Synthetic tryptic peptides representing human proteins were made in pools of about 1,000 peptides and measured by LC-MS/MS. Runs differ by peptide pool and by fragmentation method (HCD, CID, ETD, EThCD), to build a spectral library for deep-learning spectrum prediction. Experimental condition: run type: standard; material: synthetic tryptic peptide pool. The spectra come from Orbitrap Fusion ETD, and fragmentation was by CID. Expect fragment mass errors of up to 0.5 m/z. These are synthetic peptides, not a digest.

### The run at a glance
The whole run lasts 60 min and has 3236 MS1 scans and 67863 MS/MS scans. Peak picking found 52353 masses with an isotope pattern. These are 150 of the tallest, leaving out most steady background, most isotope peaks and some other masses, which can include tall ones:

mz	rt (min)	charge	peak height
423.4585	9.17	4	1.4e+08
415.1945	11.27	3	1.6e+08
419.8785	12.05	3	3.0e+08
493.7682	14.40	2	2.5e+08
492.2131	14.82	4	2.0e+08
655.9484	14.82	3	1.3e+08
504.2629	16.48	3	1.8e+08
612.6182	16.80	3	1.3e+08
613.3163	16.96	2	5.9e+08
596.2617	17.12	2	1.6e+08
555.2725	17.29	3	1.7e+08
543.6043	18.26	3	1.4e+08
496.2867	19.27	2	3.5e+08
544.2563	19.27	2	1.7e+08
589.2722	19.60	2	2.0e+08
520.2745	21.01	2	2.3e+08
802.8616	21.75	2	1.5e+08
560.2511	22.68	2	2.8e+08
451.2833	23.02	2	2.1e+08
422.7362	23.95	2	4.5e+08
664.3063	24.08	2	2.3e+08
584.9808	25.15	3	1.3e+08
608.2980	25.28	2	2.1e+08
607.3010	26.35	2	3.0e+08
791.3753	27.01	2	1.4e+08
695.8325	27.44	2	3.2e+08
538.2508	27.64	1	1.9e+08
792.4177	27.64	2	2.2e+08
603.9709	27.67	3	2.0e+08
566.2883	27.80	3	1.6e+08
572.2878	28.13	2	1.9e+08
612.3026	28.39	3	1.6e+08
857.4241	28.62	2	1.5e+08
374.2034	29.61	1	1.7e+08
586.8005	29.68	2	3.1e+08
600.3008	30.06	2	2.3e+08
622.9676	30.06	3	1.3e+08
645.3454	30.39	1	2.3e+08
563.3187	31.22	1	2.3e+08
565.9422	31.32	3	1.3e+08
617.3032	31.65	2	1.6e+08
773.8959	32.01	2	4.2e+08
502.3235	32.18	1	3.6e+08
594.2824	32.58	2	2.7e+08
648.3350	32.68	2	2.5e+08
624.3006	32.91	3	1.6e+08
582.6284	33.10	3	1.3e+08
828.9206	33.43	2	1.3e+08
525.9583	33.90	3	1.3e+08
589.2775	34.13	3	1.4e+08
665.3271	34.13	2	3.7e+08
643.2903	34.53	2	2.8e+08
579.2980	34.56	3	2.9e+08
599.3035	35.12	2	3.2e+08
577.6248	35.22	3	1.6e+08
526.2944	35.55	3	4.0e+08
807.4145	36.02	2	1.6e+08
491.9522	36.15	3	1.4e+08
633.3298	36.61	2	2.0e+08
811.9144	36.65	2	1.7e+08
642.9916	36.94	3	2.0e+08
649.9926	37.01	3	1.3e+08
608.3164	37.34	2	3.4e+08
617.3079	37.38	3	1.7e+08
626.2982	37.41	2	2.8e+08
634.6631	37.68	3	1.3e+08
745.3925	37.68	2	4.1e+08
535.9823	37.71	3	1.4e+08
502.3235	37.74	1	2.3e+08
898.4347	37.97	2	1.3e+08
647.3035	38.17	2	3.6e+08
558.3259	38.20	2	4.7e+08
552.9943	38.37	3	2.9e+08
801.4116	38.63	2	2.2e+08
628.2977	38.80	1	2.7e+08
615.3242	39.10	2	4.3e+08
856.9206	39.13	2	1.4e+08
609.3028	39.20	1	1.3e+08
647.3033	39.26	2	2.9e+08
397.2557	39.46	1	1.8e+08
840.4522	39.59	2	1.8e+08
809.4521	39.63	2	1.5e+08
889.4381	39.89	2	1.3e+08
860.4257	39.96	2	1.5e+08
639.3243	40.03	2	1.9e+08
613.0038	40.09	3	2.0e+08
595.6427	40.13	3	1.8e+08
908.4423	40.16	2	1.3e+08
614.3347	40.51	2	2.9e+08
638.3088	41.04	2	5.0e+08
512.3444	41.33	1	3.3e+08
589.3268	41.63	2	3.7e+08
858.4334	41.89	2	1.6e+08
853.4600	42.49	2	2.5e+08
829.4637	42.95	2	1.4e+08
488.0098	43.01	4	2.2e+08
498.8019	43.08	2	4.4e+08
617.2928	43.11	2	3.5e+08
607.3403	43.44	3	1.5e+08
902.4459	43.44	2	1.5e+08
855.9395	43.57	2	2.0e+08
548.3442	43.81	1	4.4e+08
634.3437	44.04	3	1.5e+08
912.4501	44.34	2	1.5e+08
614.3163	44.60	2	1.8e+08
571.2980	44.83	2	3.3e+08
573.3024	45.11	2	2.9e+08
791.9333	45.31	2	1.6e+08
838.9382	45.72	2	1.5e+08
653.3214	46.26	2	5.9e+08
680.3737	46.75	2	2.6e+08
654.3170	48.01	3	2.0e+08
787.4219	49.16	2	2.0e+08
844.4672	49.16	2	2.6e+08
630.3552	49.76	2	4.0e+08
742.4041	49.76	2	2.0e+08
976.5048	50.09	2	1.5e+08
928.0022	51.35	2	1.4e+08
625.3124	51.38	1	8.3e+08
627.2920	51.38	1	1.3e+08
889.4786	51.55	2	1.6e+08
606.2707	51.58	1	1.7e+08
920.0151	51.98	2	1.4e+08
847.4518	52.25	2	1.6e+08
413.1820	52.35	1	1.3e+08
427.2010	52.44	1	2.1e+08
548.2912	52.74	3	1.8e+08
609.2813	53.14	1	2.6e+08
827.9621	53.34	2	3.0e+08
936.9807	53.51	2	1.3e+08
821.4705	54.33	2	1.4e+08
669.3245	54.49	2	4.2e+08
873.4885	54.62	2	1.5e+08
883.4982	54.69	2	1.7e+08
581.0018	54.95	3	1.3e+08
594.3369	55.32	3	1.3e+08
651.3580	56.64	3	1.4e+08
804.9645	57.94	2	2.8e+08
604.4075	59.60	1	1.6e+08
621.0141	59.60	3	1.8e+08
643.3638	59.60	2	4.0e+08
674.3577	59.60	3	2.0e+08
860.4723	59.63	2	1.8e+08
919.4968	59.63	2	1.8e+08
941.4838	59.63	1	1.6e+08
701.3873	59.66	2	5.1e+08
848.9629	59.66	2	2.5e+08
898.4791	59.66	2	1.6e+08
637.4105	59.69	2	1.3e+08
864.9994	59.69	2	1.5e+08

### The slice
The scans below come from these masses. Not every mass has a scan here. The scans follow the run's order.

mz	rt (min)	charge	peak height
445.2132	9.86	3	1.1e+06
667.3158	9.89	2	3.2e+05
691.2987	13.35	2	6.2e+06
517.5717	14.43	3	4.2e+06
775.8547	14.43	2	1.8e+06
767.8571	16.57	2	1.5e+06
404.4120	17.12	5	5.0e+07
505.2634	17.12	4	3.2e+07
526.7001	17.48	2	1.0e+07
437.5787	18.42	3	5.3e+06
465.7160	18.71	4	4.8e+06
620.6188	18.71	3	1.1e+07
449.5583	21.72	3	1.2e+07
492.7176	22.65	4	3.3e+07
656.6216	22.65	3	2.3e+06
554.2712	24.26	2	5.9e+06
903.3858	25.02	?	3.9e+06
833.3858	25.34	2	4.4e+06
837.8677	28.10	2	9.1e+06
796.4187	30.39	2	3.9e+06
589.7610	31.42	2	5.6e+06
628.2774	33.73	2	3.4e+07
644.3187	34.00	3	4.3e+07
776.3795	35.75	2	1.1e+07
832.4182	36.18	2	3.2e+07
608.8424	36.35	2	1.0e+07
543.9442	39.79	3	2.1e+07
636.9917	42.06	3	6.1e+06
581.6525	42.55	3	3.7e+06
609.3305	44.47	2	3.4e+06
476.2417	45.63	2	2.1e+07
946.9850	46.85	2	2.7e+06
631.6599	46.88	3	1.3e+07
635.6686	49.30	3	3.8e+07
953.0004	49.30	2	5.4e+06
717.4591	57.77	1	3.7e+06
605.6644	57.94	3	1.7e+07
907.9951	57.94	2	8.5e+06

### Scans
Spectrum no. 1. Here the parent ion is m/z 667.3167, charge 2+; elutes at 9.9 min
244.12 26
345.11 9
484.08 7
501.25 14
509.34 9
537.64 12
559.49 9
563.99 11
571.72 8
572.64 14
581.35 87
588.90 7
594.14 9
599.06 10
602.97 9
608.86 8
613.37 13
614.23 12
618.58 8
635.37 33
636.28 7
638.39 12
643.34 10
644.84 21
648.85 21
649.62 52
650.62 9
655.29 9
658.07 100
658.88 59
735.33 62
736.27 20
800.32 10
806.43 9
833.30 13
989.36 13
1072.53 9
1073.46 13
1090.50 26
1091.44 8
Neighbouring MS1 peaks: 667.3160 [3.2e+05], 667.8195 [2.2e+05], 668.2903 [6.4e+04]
Interpreted peaks: 244.12 is y2; 345.11 is y3; 484.08 is y4-NH3; 501.25 is y4; 509.34 is y9++; 581.35 is y11++; 599.06 is b7; 638.39 is y5; 658.07 is precursor-H2O++; 735.33 is y6; 736.27 is y6 isotope; 806.43 is y7; 833.30 is b9; 989.36 is b10; 1072.53 is b11-H2O; 1073.46 is b11-NH3; 1090.50 is b11; 1091.44 is b11 isotope
Top hit: GDSGPNAPHRTPQ [firm, 99%]

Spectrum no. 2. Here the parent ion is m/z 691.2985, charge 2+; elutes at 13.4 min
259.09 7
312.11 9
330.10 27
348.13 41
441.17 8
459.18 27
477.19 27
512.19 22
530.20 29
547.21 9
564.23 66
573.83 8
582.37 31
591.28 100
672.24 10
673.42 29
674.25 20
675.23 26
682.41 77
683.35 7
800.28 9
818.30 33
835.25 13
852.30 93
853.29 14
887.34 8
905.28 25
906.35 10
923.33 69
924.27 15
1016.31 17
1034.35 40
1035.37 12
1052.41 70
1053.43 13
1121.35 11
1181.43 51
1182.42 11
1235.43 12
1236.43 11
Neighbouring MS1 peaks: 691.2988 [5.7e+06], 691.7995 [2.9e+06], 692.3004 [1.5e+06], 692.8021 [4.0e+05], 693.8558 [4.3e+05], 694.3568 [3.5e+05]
Interpreted peaks: 312.11 is b3-H2O; 330.10 is b3; 348.13 is y3; 441.17 is b4-H2O; 459.18 is b4; 477.19 is y4; 512.19 is b5-H2O; 530.20 is b5; 547.21 is y5-NH3; 564.23 is y5; 582.37 is y10-H2O++; 591.28 is y10++; 672.24 is b6-H2O; 675.23 is y6-NH3; 682.41 is precursor-H2O++; 800.28 is b7-H2O; 818.30 is b7; 835.25 is y7-NH3; 852.30 is y7; 853.29 is y7 isotope; 887.34 is b8-H2O; 905.28 is b8; 923.33 is y8; 924.27 is y8 isotope; 1016.31 is b9-H2O; 1034.35 is b9; 1052.41 is y9; 1053.43 is y9 isotope; 1121.35 is b10; 1181.43 is y10; 1182.42 is y10 isotope; 1235.43 is b11; 1236.43 is b11 isotope
Top hit: SIEEAC[Carbamidomethyl]QSESNK [firm, 99%]

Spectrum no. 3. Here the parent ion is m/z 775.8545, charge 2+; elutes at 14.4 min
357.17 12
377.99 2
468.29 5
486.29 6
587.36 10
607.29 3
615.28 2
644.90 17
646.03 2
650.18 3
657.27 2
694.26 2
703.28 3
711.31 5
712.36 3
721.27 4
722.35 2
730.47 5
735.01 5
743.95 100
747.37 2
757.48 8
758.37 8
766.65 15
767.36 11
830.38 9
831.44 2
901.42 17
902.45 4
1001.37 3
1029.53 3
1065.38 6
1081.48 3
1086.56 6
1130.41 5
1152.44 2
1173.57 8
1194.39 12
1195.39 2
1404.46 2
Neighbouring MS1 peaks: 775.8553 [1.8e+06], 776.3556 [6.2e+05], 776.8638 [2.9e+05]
Interpreted peaks: 357.17 is y3; 377.99 is b3; 468.29 is y4-H2O; 486.29 is y4; 587.36 is y11++; 615.28 is y5; 644.90 is y12++; 650.18 is b6; 703.28 is b7-H2O; 721.27 is b7; 722.35 is b7 isotope; 766.65 is precursor-H2O++; 830.38 is y7; 831.44 is y7 isotope; 901.42 is y8; 902.45 is y8 isotope; 1029.53 is y9; 1065.38 is b10; 1086.56 is y10; 1173.57 is y11; 1194.39 is b11; 1195.39 is b11 isotope; 1404.46 is b13
Top hit: M[Oxidation]DDSGKASQEEPLK [firm, 99%]

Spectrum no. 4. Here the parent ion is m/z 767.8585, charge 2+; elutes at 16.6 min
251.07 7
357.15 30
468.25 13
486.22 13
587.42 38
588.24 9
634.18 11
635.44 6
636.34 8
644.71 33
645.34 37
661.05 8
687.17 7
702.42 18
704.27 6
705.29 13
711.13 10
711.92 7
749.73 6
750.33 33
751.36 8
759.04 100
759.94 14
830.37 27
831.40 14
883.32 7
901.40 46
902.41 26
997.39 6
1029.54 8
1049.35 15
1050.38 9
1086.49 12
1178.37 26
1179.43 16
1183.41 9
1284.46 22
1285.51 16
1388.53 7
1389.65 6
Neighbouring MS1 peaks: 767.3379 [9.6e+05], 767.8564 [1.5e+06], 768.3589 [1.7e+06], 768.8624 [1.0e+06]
Relative to scan 3, the neutral mass is about 15.99 Da lighter. Recurring here: that scan's y3, y4, y7, y8, y9, y10, y11++ and y12++. Shifted by that mass: scan 3's b6 to 634.18, b7 to 705.29, b10 to 1049.35, b11 to 1178.37, b13 to 1388.53.
Interpreted peaks: 357.15 is y3; 468.25 is y4-H2O; 486.22 is y4; 587.42 is y11++; 634.18 is b6; 644.71 is y12++; 687.17 is b7-H2O; 702.42 is y13++; 705.29 is b7; 759.04 is precursor-H2O++; 830.37 is y7; 831.40 is y7 isotope; 883.32 is y8-H2O; 901.40 is y8; 902.41 is y8 isotope; 1029.54 is y9; 1049.35 is b10; 1050.38 is b10 isotope; 1086.49 is y10; 1178.37 is b11; 1179.43 is b11 isotope; 1388.53 is b13; 1389.65 is b13 isotope
Top hit: MDDSGKASQEEPLK [firm, 99%]

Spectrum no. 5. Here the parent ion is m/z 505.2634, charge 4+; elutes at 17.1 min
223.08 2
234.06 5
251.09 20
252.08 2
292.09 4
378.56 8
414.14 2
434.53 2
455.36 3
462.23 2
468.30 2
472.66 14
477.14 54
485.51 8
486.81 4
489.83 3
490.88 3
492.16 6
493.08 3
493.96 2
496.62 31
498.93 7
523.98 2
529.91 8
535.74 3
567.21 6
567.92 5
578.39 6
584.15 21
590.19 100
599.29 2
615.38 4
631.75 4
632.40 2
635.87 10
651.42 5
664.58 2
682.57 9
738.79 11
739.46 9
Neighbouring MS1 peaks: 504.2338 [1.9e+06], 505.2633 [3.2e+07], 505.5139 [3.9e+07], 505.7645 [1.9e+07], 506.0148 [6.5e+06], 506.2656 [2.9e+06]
Interpreted peaks: 223.08 is a2; 251.09 is b2; 414.14 is b3; 462.23 is y4; 498.93 is y8++; 584.15 is y14-H2O+++; 590.19 is y14+++; 599.29 is y5; 631.75 is y10++; 635.87 is y15+++; 682.57 is y11++; 738.79 is y12++
Top hit: LHYQLTEHQRIHTGER [firm, 99%]

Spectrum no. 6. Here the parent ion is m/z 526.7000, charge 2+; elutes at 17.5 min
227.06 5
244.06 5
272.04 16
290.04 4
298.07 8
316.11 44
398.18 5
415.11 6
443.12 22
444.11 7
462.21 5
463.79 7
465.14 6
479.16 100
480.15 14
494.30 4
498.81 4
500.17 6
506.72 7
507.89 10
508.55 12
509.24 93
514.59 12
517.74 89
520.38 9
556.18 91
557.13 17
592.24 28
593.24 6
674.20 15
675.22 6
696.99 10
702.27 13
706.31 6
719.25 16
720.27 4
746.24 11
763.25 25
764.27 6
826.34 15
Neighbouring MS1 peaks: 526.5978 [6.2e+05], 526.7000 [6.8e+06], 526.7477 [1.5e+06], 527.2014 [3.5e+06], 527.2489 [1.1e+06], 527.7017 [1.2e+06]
Interpreted peaks: 272.04 is b2-H2O; 290.04 is b2; 298.07 is y2-H2O; 316.11 is y2; 443.12 is b4-H2O; 479.16 is y3; 480.15 is y3 isotope; 517.74 is precursor-H2O++; 556.18 is b5-H2O; 557.13 is b5-H2O isotope; 592.24 is y4; 593.24 is y4 isotope; 706.31 is y5; 719.25 is b6-H2O; 746.24 is y6-NH3; 763.25 is y6; 764.27 is y6 isotope
Top hit: EC[Carbamidomethyl]GNLYC[Carbamidomethyl]H [firm, 99%]

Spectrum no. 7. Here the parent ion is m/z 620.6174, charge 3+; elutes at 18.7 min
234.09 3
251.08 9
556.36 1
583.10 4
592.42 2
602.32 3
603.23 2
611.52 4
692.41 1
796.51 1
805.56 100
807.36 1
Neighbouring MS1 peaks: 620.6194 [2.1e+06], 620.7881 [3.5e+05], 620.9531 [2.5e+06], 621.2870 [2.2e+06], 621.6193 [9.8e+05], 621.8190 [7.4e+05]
Interpreted peaks: 234.09 is b2-NH3; 251.08 is b2; 583.10 is y14+++; 805.56 is y13++
Top hit: IHPEVNPYKC[Carbamidomethyl]EEC[Carbamidomethyl]GK [tentative, 60%]

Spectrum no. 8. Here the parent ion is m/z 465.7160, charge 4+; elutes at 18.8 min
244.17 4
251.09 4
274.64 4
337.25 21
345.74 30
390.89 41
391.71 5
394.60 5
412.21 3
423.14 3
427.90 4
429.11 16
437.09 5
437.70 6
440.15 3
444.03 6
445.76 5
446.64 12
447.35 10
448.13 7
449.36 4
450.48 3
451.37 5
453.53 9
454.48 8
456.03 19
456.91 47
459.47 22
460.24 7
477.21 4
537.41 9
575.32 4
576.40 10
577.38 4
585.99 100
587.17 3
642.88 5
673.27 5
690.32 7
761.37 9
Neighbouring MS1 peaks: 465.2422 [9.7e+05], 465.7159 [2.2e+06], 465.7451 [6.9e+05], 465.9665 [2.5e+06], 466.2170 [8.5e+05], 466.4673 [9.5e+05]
Interpreted peaks: 251.09 is b2; 345.74 is b6++; 390.89 is y9+++; 429.11 is y10+++; 446.64 is y7-H2O++; 456.03 is y7++ or y11-H2O+++; 456.91 is b11+++; 477.21 is b4; 537.41 is y8++ or y13+++; 576.40 is b5; 577.38 is b5 isotope; 585.99 is y9++; 642.88 is y10++; 690.32 is b6
Top hit: IHPEVNPYKC[Carbamidomethyl]EEC[Carbamidomethyl]GK [firm, 99%]

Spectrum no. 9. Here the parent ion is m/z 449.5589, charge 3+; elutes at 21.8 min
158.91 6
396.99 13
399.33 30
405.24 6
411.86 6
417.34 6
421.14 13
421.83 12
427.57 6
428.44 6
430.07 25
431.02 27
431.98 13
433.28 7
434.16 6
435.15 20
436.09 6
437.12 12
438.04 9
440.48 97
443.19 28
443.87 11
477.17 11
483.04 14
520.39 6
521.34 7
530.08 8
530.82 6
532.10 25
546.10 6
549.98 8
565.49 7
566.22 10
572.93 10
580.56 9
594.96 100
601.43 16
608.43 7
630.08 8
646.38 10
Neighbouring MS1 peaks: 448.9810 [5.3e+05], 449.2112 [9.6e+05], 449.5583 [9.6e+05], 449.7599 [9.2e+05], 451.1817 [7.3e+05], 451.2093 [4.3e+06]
Interpreted peaks: -
Top hit: no confident match

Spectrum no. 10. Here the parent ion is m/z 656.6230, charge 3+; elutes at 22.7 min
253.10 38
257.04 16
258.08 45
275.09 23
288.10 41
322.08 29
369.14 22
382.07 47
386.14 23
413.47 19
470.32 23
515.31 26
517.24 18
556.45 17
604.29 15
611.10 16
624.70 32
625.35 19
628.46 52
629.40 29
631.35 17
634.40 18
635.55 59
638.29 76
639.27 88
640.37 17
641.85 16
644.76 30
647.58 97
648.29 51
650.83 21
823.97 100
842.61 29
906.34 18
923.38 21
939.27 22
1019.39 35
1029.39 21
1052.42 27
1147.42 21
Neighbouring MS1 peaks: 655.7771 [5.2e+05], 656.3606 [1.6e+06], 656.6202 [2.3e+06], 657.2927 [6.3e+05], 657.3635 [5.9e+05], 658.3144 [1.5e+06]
Interpreted peaks: 257.04 is a2; 322.08 is y2; 470.32 is b7++; 515.31 is y9++; 611.10 is y15+++; 631.35 is y5; 648.29 is b5-H2O; 650.83 is precursor-H2O+++; 823.97 is b14++; 842.61 is y14++; 939.27 is b7; 1029.39 is y9
Top hit: HFDEHC[Carbamidomethyl]LPSTIHGDM[Oxidation]R [good, 90%]

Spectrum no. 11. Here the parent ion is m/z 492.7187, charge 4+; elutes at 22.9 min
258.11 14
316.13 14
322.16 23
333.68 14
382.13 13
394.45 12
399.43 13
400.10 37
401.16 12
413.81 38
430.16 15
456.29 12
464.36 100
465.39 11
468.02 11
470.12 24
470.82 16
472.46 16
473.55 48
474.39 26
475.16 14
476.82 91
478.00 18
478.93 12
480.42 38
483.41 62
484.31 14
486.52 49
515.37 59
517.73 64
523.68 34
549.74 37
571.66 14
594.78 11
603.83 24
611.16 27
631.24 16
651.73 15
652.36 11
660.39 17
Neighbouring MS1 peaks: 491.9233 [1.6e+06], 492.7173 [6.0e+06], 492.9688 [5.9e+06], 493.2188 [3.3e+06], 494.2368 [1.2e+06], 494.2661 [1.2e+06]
The same neutral mass as scan 10, in a different charge state and at about the same time. Shared peaks include scan 10's y2, y5 and y9++.
Interpreted peaks: 322.16 is y2; 333.68 is b5++; 382.13 is b3-H2O; 400.10 is b3; 401.16 is b3 isotope; 413.81 is b6++; 515.37 is y9++; 523.68 is y13+++; 549.74 is b14+++; 631.24 is y5; 651.73 is y11++
Top hit: HFDEHC[Carbamidomethyl]LPSTIHGDM[Oxidation]R [firm, 99%]

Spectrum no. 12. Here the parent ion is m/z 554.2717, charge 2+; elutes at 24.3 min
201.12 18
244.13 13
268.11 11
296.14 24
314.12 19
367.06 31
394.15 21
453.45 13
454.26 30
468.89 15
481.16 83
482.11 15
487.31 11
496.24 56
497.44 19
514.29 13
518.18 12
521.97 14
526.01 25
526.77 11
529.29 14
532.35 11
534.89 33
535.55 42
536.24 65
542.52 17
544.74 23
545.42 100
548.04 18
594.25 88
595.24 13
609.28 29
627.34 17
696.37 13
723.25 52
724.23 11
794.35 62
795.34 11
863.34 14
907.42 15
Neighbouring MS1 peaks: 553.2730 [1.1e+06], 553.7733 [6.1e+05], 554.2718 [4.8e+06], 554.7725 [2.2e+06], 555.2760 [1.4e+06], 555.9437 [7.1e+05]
Interpreted peaks: 201.12 is b2; 296.14 is b3-H2O; 314.12 is b3; 394.15 is y3; 454.26 is y8++; 481.16 is y4; 482.11 is y4 isotope; 496.24 is b5-H2O; 514.29 is b5; 545.42 is precursor-H2O++; 594.25 is y5; 595.24 is y5 isotope; 609.28 is b6-H2O; 627.34 is b6; 696.37 is b7-H2O; 723.25 is y6; 724.23 is y6 isotope; 794.35 is y7; 795.34 is y7 isotope; 907.42 is y8
Top hit: EAIAELSC[Carbamidomethyl]SK [firm, 99%]

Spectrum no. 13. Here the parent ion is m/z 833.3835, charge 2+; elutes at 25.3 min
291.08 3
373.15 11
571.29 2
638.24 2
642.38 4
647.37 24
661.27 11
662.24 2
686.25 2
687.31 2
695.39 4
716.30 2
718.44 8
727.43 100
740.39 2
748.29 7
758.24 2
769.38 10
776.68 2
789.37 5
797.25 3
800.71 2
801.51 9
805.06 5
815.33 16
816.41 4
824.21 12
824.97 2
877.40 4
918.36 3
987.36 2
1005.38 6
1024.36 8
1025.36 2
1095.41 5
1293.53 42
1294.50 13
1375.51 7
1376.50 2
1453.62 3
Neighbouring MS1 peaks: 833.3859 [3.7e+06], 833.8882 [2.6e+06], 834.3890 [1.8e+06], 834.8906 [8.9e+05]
Interpreted peaks: 291.08 is y3; 373.15 is b3; 571.29 is b5; 642.38 is b6; 647.37 is y12++; 661.27 is y6; 662.24 is y6 isotope; 718.44 is y13-H2O++; 727.43 is y13++; 748.29 is y7; 789.37 is b7; 824.21 is precursor-H2O++; 877.40 is y8; 918.36 is b8; 987.36 is b9-H2O; 1005.38 is b9; 1024.36 is y9; 1025.36 is y9 isotope; 1095.41 is y10; 1293.53 is y12; 1294.50 is y12 isotope; 1375.51 is b12; 1376.50 is b12 isotope; 1453.62 is y13
Top hit: IVC[Carbamidomethyl]PTAM[Oxidation]ESPC[Carbamidomethyl]ISGK [firm, 99%]

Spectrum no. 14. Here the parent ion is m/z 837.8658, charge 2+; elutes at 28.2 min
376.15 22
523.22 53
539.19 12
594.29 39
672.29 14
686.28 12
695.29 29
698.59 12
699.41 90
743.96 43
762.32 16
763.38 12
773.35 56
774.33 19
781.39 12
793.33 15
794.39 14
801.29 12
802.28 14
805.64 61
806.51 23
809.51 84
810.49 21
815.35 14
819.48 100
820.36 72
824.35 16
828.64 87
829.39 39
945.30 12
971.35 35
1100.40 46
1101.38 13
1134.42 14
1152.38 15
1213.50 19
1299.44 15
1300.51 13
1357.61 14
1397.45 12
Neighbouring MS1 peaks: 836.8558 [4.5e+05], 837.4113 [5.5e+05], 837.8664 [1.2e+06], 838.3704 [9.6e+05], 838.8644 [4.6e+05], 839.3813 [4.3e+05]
Interpreted peaks: 376.15 is y3; 523.22 is y4; 594.29 is y5; 686.28 is b7-H2O; 695.29 is y6; 743.96 is y13++; 824.35 is y7; 828.64 is precursor-H2O++; 971.35 is y8; 1100.40 is y9; 1101.38 is y9 isotope; 1134.42 is b11-H2O; 1152.38 is b11; 1213.50 is y10; 1299.44 is b12; 1300.51 is y11; 1357.61 is y12
Top hit: STEGSLEM[Oxidation]ETAFNSR [firm, 99%]

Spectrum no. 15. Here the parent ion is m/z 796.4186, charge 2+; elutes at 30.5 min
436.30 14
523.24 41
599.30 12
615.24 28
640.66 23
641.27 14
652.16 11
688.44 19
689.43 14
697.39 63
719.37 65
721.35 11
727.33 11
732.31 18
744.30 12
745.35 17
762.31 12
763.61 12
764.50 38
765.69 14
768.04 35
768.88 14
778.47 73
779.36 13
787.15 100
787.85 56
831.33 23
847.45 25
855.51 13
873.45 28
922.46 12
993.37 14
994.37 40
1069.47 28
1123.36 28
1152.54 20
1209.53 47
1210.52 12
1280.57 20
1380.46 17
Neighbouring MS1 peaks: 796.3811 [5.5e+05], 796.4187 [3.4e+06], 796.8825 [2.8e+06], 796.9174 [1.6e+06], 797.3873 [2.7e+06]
Interpreted peaks: 436.30 is y3; 523.24 is y4; 641.27 is y12++; 688.44 is y13-H2O++; 697.39 is y13++; 719.37 is y6; 727.33 is b8-H2O; 745.35 is b8; 787.15 is precursor-H2O++; 847.45 is y7; 855.51 is b9-H2O; 873.45 is b9; 994.37 is y8; 1069.47 is b11; 1152.54 is y10; 1209.53 is y11; 1210.52 is y11 isotope; 1280.57 is y12
Top hit: VVIAGGTM[Oxidation]QPVSNFR [firm, 99%]

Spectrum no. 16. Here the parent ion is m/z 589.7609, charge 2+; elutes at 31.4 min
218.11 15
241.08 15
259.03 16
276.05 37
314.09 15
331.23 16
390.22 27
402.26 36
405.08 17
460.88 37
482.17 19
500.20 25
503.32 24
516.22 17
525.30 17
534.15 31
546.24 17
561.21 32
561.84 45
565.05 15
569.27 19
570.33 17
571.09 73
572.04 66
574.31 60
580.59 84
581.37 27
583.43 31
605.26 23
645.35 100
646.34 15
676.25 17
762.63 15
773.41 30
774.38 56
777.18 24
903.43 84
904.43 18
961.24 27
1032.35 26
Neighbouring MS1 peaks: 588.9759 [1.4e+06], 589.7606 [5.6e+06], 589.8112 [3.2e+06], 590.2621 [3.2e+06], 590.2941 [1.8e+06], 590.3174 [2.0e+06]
Interpreted peaks: 218.11 is y2; 276.05 is b2; 331.23 is y3; 402.26 is y4; 405.08 is b3; 516.22 is b4-H2O; 534.15 is b4; 580.59 is precursor-H2O++; 645.35 is y6; 646.34 is y6 isotope; 774.38 is y7; 777.18 is b6; 903.43 is y8; 904.43 is y8 isotope; 961.24 is b8; 1032.35 is b9
Top hit: DC[Carbamidomethyl]EEGWALAK [firm, 99%]

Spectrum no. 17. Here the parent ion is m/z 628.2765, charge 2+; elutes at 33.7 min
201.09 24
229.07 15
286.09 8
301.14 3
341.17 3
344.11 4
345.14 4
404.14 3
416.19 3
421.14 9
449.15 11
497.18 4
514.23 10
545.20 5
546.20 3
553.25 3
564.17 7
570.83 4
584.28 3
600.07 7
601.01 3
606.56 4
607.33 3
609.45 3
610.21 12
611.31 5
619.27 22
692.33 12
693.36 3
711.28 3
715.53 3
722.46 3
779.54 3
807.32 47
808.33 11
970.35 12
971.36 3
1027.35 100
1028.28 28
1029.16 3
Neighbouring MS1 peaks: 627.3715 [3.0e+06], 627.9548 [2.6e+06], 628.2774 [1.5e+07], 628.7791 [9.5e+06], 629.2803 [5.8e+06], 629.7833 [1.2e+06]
Interpreted peaks: 201.09 is a2; 229.07 is b2; 286.09 is b3; 301.14 is y3; 404.14 is y7++; 416.19 is y4; 421.14 is a4; 449.15 is b4; 514.23 is y9++; 545.20 is y5; 564.17 is b5; 570.83 is y10++; 619.27 is precursor-H2O++; 692.33 is y6; 711.28 is b6; 807.32 is y7; 808.33 is y7 isotope; 970.35 is y8; 971.36 is y8 isotope; 1027.35 is y9; 1028.28 is y9 isotope
Top hit: DIGYDFEDGPK [firm, 99%]

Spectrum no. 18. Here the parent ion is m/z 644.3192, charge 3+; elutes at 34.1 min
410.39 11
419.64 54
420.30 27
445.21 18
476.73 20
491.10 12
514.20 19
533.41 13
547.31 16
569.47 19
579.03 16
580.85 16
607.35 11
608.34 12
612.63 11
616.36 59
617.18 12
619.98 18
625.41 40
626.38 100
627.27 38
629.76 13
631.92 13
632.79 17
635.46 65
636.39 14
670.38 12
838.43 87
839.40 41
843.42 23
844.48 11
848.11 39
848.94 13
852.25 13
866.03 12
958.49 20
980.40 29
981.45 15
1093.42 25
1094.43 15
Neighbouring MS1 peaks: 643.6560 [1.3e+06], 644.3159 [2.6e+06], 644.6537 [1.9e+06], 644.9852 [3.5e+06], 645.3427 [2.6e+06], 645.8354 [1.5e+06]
Interpreted peaks: 419.64 is y8++; 476.73 is y9++; 547.31 is b8++; 569.47 is y5; 670.38 is y6; 838.43 is y8; 839.40 is y8 isotope; 848.11 is y14++; 980.40 is b7; 981.45 is b7 isotope; 1093.42 is b8; 1094.43 is b8 isotope
Top hit: VHC[Carbamidomethyl]C[Carbamidomethyl]LYFIPATGHSLR [fair, 80%]

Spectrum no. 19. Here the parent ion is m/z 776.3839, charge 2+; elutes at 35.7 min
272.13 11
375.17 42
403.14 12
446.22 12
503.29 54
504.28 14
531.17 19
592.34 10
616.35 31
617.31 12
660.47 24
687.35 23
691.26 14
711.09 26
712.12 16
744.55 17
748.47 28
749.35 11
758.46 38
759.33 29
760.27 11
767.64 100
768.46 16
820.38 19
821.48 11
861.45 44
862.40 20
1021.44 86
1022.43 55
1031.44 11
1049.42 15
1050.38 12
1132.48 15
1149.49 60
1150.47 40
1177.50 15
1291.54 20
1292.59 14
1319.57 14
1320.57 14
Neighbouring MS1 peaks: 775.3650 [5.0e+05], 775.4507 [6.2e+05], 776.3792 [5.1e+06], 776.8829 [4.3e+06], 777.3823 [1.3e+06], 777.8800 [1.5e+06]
Interpreted peaks: 272.13 is b3-H2O; 375.17 is y3; 403.14 is b4; 446.22 is y4; 503.29 is y5; 504.28 is y5 isotope; 531.17 is b5; 616.35 is y6; 617.31 is y6 isotope; 660.47 is y13++; 687.35 is y7; 691.26 is b6; 711.09 is y14++; 767.64 is precursor-H2O++; 861.45 is y9; 862.40 is y9 isotope; 1021.44 is y10; 1022.43 is y10 isotope; 1031.44 is b10-H2O; 1049.42 is b10; 1050.38 is b10 isotope; 1132.48 is y11-NH3; 1149.49 is y11; 1150.47 is y11 isotope; 1177.50 is b12; 1319.57 is y13; 1320.57 is y13 isotope
Top hit: MTGLQC[Carbamidomethyl]SSALGALDK [good, 90%]

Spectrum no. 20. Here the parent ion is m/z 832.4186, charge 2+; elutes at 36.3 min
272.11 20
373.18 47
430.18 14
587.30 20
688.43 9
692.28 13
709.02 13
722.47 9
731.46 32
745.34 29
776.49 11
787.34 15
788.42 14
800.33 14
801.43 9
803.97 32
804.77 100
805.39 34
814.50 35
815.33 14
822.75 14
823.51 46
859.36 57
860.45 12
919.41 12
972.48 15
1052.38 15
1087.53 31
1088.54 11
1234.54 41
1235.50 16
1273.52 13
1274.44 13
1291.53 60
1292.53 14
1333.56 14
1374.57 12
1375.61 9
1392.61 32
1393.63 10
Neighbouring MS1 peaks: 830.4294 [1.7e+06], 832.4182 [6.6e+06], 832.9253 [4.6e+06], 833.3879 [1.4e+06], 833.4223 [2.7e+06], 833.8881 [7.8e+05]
Interpreted peaks: 272.11 is y2; 373.18 is y3; 430.18 is b4; 587.30 is y5; 688.43 is y6; 692.28 is b6; 722.47 is y13-H2O++; 731.46 is y13++; 745.34 is y7; 787.34 is b7-H2O; 805.39 is b7; 823.51 is precursor-H2O++; 859.36 is y8; 860.45 is y8 isotope; 919.41 is b8; 972.48 is y9; 1087.53 is y10; 1088.54 is y10 isotope; 1234.54 is y11; 1235.50 is y11 isotope; 1273.52 is b12-H2O; 1291.53 is b12; 1292.53 is b12 isotope; 1333.56 is y12; 1374.57 is b13-H2O; 1392.61 is b13; 1393.63 is b13 isotope
Top hit: TTQVFDINGTDVTPR [firm, 99%]

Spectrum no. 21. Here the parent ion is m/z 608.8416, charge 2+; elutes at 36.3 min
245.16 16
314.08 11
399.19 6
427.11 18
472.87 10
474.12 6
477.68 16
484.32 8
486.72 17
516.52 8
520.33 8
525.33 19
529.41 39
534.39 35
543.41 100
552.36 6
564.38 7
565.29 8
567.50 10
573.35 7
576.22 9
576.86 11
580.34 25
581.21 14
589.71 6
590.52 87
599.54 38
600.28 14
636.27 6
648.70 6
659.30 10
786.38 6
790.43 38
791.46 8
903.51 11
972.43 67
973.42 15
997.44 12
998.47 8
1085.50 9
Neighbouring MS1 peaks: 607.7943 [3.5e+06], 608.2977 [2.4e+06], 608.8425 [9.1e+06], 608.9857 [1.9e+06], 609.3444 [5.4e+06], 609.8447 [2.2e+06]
Interpreted peaks: 245.16 is y2; 314.08 is b3; 399.19 is a4; 427.11 is b4; 484.32 is b5; 486.72 is b10++; 543.41 is b11++; 565.29 is y11++; 599.54 is precursor-H2O++; 786.38 is b8; 790.43 is y8; 791.46 is y8 isotope; 903.51 is y9; 972.43 is b10; 973.42 is b10 isotope; 1085.50 is b11
Top hit: SPELGKSSSVLL [firm, 99%]

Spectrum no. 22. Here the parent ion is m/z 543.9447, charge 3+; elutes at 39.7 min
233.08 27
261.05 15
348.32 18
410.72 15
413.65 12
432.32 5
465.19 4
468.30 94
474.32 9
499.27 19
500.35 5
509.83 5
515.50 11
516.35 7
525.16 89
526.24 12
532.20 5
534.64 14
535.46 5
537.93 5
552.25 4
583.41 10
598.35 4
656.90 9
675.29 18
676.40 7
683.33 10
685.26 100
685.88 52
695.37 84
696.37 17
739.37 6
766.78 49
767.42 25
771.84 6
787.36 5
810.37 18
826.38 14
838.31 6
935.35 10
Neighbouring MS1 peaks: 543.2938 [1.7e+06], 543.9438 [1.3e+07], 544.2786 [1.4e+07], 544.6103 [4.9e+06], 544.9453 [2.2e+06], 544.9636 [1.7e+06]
Interpreted peaks: 233.08 is a2; 261.05 is b2; 348.32 is y6++; 410.72 is b7++; 465.19 is b4; 468.30 is b8++; 474.32 is y8++; 499.27 is y4; 500.35 is y4 isotope; 509.83 is y9++; 537.93 is precursor-H2O+++; 583.41 is y10++; 598.35 is y5; 656.90 is y11++; 683.33 is b6; 685.26 is y12++; 695.37 is y6; 696.37 is y6 isotope; 766.78 is y13++; 810.37 is y7; 935.35 is b8
Top hit: PYGFFAHDPVNLPR [firm, 99%]

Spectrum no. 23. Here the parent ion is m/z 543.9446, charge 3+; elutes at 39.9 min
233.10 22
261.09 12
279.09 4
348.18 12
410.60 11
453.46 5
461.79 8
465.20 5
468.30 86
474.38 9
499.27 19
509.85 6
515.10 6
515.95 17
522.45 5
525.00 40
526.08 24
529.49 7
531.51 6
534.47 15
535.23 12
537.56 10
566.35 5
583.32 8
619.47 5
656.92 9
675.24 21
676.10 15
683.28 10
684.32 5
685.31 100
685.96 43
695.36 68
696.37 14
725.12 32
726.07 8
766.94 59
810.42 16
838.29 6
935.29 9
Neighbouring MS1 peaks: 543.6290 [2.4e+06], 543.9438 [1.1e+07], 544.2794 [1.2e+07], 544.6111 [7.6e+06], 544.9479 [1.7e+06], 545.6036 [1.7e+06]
The same precursor as scan 22 and at about the same time. Recurring here: scan 22's y6++, y7, y8++, y9++, y10++, y11++, y12++ and y13++.
Interpreted peaks: 233.10 is a2; 261.09 is b2; 348.18 is y6++; 410.60 is b7++; 465.20 is b4; 468.30 is b8++; 474.38 is y8++; 499.27 is y4; 509.85 is y9++; 566.35 is b10++; 583.32 is y10++; 656.92 is y11++; 683.28 is b6; 684.32 is b6 isotope; 685.31 is y12++; 695.36 is y6; 696.37 is y6 isotope; 766.94 is y13++; 810.42 is y7; 935.29 is b8
Top hit: PYGFFAHDPVNLPR [firm, 99%]

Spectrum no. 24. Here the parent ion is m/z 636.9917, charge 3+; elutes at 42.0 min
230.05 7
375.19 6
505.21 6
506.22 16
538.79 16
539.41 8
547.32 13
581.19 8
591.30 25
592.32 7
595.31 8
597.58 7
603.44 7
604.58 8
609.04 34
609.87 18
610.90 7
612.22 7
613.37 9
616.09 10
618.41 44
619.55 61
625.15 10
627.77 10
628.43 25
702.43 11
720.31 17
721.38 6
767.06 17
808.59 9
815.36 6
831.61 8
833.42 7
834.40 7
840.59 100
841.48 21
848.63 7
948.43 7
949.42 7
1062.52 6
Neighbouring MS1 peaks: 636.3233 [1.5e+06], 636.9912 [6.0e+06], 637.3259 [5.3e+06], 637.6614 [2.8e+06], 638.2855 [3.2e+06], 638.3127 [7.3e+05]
Interpreted peaks: 230.05 is b2; 375.19 is y3; 506.22 is b4; 538.79 is y9++ or b9++; 591.30 is y5; 592.32 is y5 isotope; 595.31 is b10++ or y10++; 603.44 is y15+++; 702.43 is y12++ or y6-H2O; 720.31 is y6 or b6; 767.06 is y13++; 831.61 is y14-H2O++; 840.59 is y14++; 948.43 is y8
Top hit: TQM[Oxidation]ELTIKDLESEISR [firm, 99%]

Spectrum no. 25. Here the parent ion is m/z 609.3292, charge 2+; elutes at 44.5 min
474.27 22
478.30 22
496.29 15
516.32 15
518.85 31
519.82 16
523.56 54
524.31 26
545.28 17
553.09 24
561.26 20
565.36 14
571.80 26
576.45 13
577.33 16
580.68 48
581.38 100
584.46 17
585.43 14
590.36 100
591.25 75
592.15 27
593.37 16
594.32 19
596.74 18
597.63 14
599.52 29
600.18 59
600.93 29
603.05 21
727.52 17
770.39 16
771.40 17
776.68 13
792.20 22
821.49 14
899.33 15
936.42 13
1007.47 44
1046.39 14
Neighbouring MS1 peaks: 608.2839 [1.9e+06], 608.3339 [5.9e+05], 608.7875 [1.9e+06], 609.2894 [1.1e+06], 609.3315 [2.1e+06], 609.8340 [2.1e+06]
Interpreted peaks: 474.27 is y4; 561.26 is y5; 600.18 is precursor-H2O++; 821.49 is y7; 936.42 is y8; 1007.47 is y9
Top hit: PIADFLSVAER [good, 85%]

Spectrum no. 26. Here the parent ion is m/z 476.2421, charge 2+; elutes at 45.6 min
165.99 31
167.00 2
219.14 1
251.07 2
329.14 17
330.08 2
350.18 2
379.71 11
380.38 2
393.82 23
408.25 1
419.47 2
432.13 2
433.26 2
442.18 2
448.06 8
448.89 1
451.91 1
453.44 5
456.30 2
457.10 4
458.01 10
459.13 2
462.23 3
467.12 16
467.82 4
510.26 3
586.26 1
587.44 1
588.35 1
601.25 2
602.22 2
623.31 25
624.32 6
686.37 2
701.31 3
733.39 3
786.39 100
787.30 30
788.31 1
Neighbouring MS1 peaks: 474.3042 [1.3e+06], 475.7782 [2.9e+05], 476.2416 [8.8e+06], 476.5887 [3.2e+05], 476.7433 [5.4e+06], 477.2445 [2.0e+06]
Interpreted peaks: 165.99 is y1; 329.14 is y2; 393.82 is b6++; 442.18 is y3; 467.12 is precursor-H2O++; 510.26 is b4; 623.31 is b5; 624.32 is b5 isotope; 701.31 is y5; 786.39 is b6; 787.30 is b6 isotope
Top hit: IHVC[Carbamidomethyl]LYF [firm, 99%]

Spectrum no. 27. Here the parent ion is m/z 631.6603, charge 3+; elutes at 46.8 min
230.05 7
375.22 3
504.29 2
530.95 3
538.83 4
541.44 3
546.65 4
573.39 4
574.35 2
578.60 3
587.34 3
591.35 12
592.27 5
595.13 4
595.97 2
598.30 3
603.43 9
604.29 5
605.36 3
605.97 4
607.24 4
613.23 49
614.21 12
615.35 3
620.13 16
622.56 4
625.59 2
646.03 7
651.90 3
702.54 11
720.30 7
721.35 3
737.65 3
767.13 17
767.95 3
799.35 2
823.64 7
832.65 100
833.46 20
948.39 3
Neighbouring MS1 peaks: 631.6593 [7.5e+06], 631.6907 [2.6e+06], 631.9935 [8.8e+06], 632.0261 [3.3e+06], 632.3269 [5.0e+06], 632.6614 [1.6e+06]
Against scan 24, the neutral mass is about 15.99 Da lighter. Shared peaks include scan 24's b2, y3, y5, y8 and y13++. Moved by the same mass, divided by the ion's charge: that scan's y14++ to 832.65.
Interpreted peaks: 230.05 is b2; 375.22 is y3; 504.29 is y4; 530.95 is b9++; 538.83 is y9++; 573.39 is y5-H2O; 587.34 is b10++; 591.35 is y5; 592.27 is y5 isotope; 603.43 is b5; 646.03 is y11++; 651.90 is b11++; 702.54 is y12++; 720.30 is y6; 721.35 is y6 isotope; 767.13 is y13++; 832.65 is y14++; 833.46 is y7; 948.39 is y8
Top hit: TQMELTIKDLESEISR [firm, 99%]

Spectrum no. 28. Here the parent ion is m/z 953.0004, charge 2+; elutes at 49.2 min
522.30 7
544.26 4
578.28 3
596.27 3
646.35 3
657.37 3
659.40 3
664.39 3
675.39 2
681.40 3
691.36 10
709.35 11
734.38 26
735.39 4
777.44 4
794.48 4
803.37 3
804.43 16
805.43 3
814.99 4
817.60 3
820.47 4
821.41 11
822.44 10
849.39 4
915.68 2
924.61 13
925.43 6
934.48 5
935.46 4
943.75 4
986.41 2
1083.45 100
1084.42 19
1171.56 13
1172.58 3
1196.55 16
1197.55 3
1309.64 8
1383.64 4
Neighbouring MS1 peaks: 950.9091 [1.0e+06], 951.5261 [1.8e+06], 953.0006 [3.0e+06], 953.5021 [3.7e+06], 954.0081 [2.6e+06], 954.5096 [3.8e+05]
Interpreted peaks: 522.30 is y4; 578.28 is b5-H2O; 596.27 is b5; 681.40 is a6; 691.36 is b6-H2O; 709.35 is b6; 734.38 is y6; 735.39 is y6 isotope; 794.48 is a7; 804.43 is b7-H2O; 814.99 is y14++; 822.44 is b7; 849.39 is y7; 986.41 is y8; 1083.45 is y9; 1084.42 is y9 isotope; 1171.56 is b10; 1172.58 is b10 isotope; 1196.55 is y10; 1197.55 is y10 isotope; 1309.64 is y11; 1383.64 is b12
Top hit: YLFTALLPHDPDLAYR [firm, 99%]

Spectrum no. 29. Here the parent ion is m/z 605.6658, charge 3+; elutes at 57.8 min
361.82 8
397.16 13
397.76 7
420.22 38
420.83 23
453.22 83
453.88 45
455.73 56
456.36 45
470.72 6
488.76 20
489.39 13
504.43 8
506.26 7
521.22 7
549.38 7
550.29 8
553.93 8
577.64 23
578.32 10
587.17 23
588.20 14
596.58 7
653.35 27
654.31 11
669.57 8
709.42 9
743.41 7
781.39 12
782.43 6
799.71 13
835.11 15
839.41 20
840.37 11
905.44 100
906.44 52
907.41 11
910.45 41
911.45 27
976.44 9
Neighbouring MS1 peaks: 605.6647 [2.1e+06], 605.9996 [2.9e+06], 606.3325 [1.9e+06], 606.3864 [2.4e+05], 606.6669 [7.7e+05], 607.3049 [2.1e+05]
Interpreted peaks: 420.22 is b7++; 453.22 is y8++; 455.73 is b8++; 488.76 is y9++; 504.43 is b9++; 506.26 is b5; 549.38 is y5; 553.93 is b10++; 653.35 is b6; 654.31 is b6 isotope; 669.57 is b12++; 709.42 is y6; 799.71 is b14++; 835.11 is b15++; 839.41 is b7 or y15++; 905.44 is y8; 906.44 is y8 isotope; 910.45 is b8; 911.45 is b8 isotope; 976.44 is y9
Top hit: HLIAAFWAPVC[Carbamidomethyl]AFLAK [firm, 99%]

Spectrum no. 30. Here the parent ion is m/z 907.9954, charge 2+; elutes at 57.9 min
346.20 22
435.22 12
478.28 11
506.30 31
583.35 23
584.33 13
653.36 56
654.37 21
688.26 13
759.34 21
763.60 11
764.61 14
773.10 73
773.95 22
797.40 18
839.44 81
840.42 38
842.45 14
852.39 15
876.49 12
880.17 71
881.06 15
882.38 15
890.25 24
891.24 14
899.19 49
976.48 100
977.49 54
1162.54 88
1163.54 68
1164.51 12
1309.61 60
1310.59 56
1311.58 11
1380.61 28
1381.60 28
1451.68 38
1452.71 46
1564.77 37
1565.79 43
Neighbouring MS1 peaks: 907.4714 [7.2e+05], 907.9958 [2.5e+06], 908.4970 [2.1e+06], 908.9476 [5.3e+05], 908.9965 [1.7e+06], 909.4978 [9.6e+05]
Same neutral mass as scan 29, at another charge and at about the same time. Recurring here: scan 29's b5, b6 and y9.
Interpreted peaks: 346.20 is b3-H2O; 435.22 is b4; 478.28 is y4; 506.30 is b5; 653.36 is b6; 654.37 is b6 isotope; 839.44 is b7; 840.42 is b7 isotope; 899.19 is precursor-H2O++; 976.48 is y9; 977.49 is y9 isotope; 1162.54 is y10; 1163.54 is y10 isotope; 1309.61 is y11; 1310.59 is y11 isotope; 1380.61 is y12; 1381.60 is y12 isotope; 1451.68 is y13; 1564.77 is y14; 1565.79 is y14 isotope
Top hit: HLIAAFWAPVC[Carbamidomethyl]AFLAK [good, 90%]

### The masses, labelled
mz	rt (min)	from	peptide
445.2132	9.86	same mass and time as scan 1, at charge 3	GDSGPNAPHRTPQ
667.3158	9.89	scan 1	GDSGPNAPHRTPQ
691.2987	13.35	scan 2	SIEEAC[Carbamidomethyl]QSESNK
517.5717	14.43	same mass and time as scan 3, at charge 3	M[Oxidation]DDSGKASQEEPLK
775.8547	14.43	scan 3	M[Oxidation]DDSGKASQEEPLK
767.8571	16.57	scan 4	MDDSGKASQEEPLK
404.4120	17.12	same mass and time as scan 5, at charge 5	LHYQLTEHQRIHTGER
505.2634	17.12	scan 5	LHYQLTEHQRIHTGER
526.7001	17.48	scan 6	EC[Carbamidomethyl]GNLYC[Carbamidomethyl]H
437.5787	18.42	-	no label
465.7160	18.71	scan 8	IHPEVNPYKC[Carbamidomethyl]EEC[Carbamidomethyl]GK
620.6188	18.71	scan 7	IHPEVNPYKC[Carbamidomethyl]EEC[Carbamidomethyl]GK (uncertain)
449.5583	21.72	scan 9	no label
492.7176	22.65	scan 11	HFDEHC[Carbamidomethyl]LPSTIHGDM[Oxidation]R
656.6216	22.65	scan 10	HFDEHC[Carbamidomethyl]LPSTIHGDM[Oxidation]R
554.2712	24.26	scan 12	EAIAELSC[Carbamidomethyl]SK
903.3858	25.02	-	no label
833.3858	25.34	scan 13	IVC[Carbamidomethyl]PTAM[Oxidation]ESPC[Carbamidomethyl]ISGK
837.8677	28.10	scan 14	STEGSLEM[Oxidation]ETAFNSR
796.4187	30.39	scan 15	VVIAGGTM[Oxidation]QPVSNFR
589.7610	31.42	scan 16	DC[Carbamidomethyl]EEGWALAK
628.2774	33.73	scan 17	DIGYDFEDGPK
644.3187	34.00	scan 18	VHC[Carbamidomethyl]C[Carbamidomethyl]LYFIPATGHSLR (uncertain)
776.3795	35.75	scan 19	MTGLQC[Carbamidomethyl]SSALGALDK
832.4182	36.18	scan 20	TTQVFDINGTDVTPR
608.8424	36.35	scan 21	SPELGKSSSVLL
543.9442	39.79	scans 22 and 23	PYGFFAHDPVNLPR
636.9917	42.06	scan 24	TQM[Oxidation]ELTIKDLESEISR
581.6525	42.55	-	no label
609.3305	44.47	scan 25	PIADFLSVAER
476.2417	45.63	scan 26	IHVC[Carbamidomethyl]LYF
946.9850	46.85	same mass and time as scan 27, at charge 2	TQMELTIKDLESEISR
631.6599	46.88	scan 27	TQMELTIKDLESEISR
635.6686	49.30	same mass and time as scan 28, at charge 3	YLFTALLPHDPDLAYR
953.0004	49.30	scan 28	YLFTALLPHDPDLAYR
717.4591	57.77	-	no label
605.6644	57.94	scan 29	HLIAAFWAPVC[Carbamidomethyl]AFLAK
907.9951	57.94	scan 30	HLIAAFWAPVC[Carbamidomethyl]AFLAK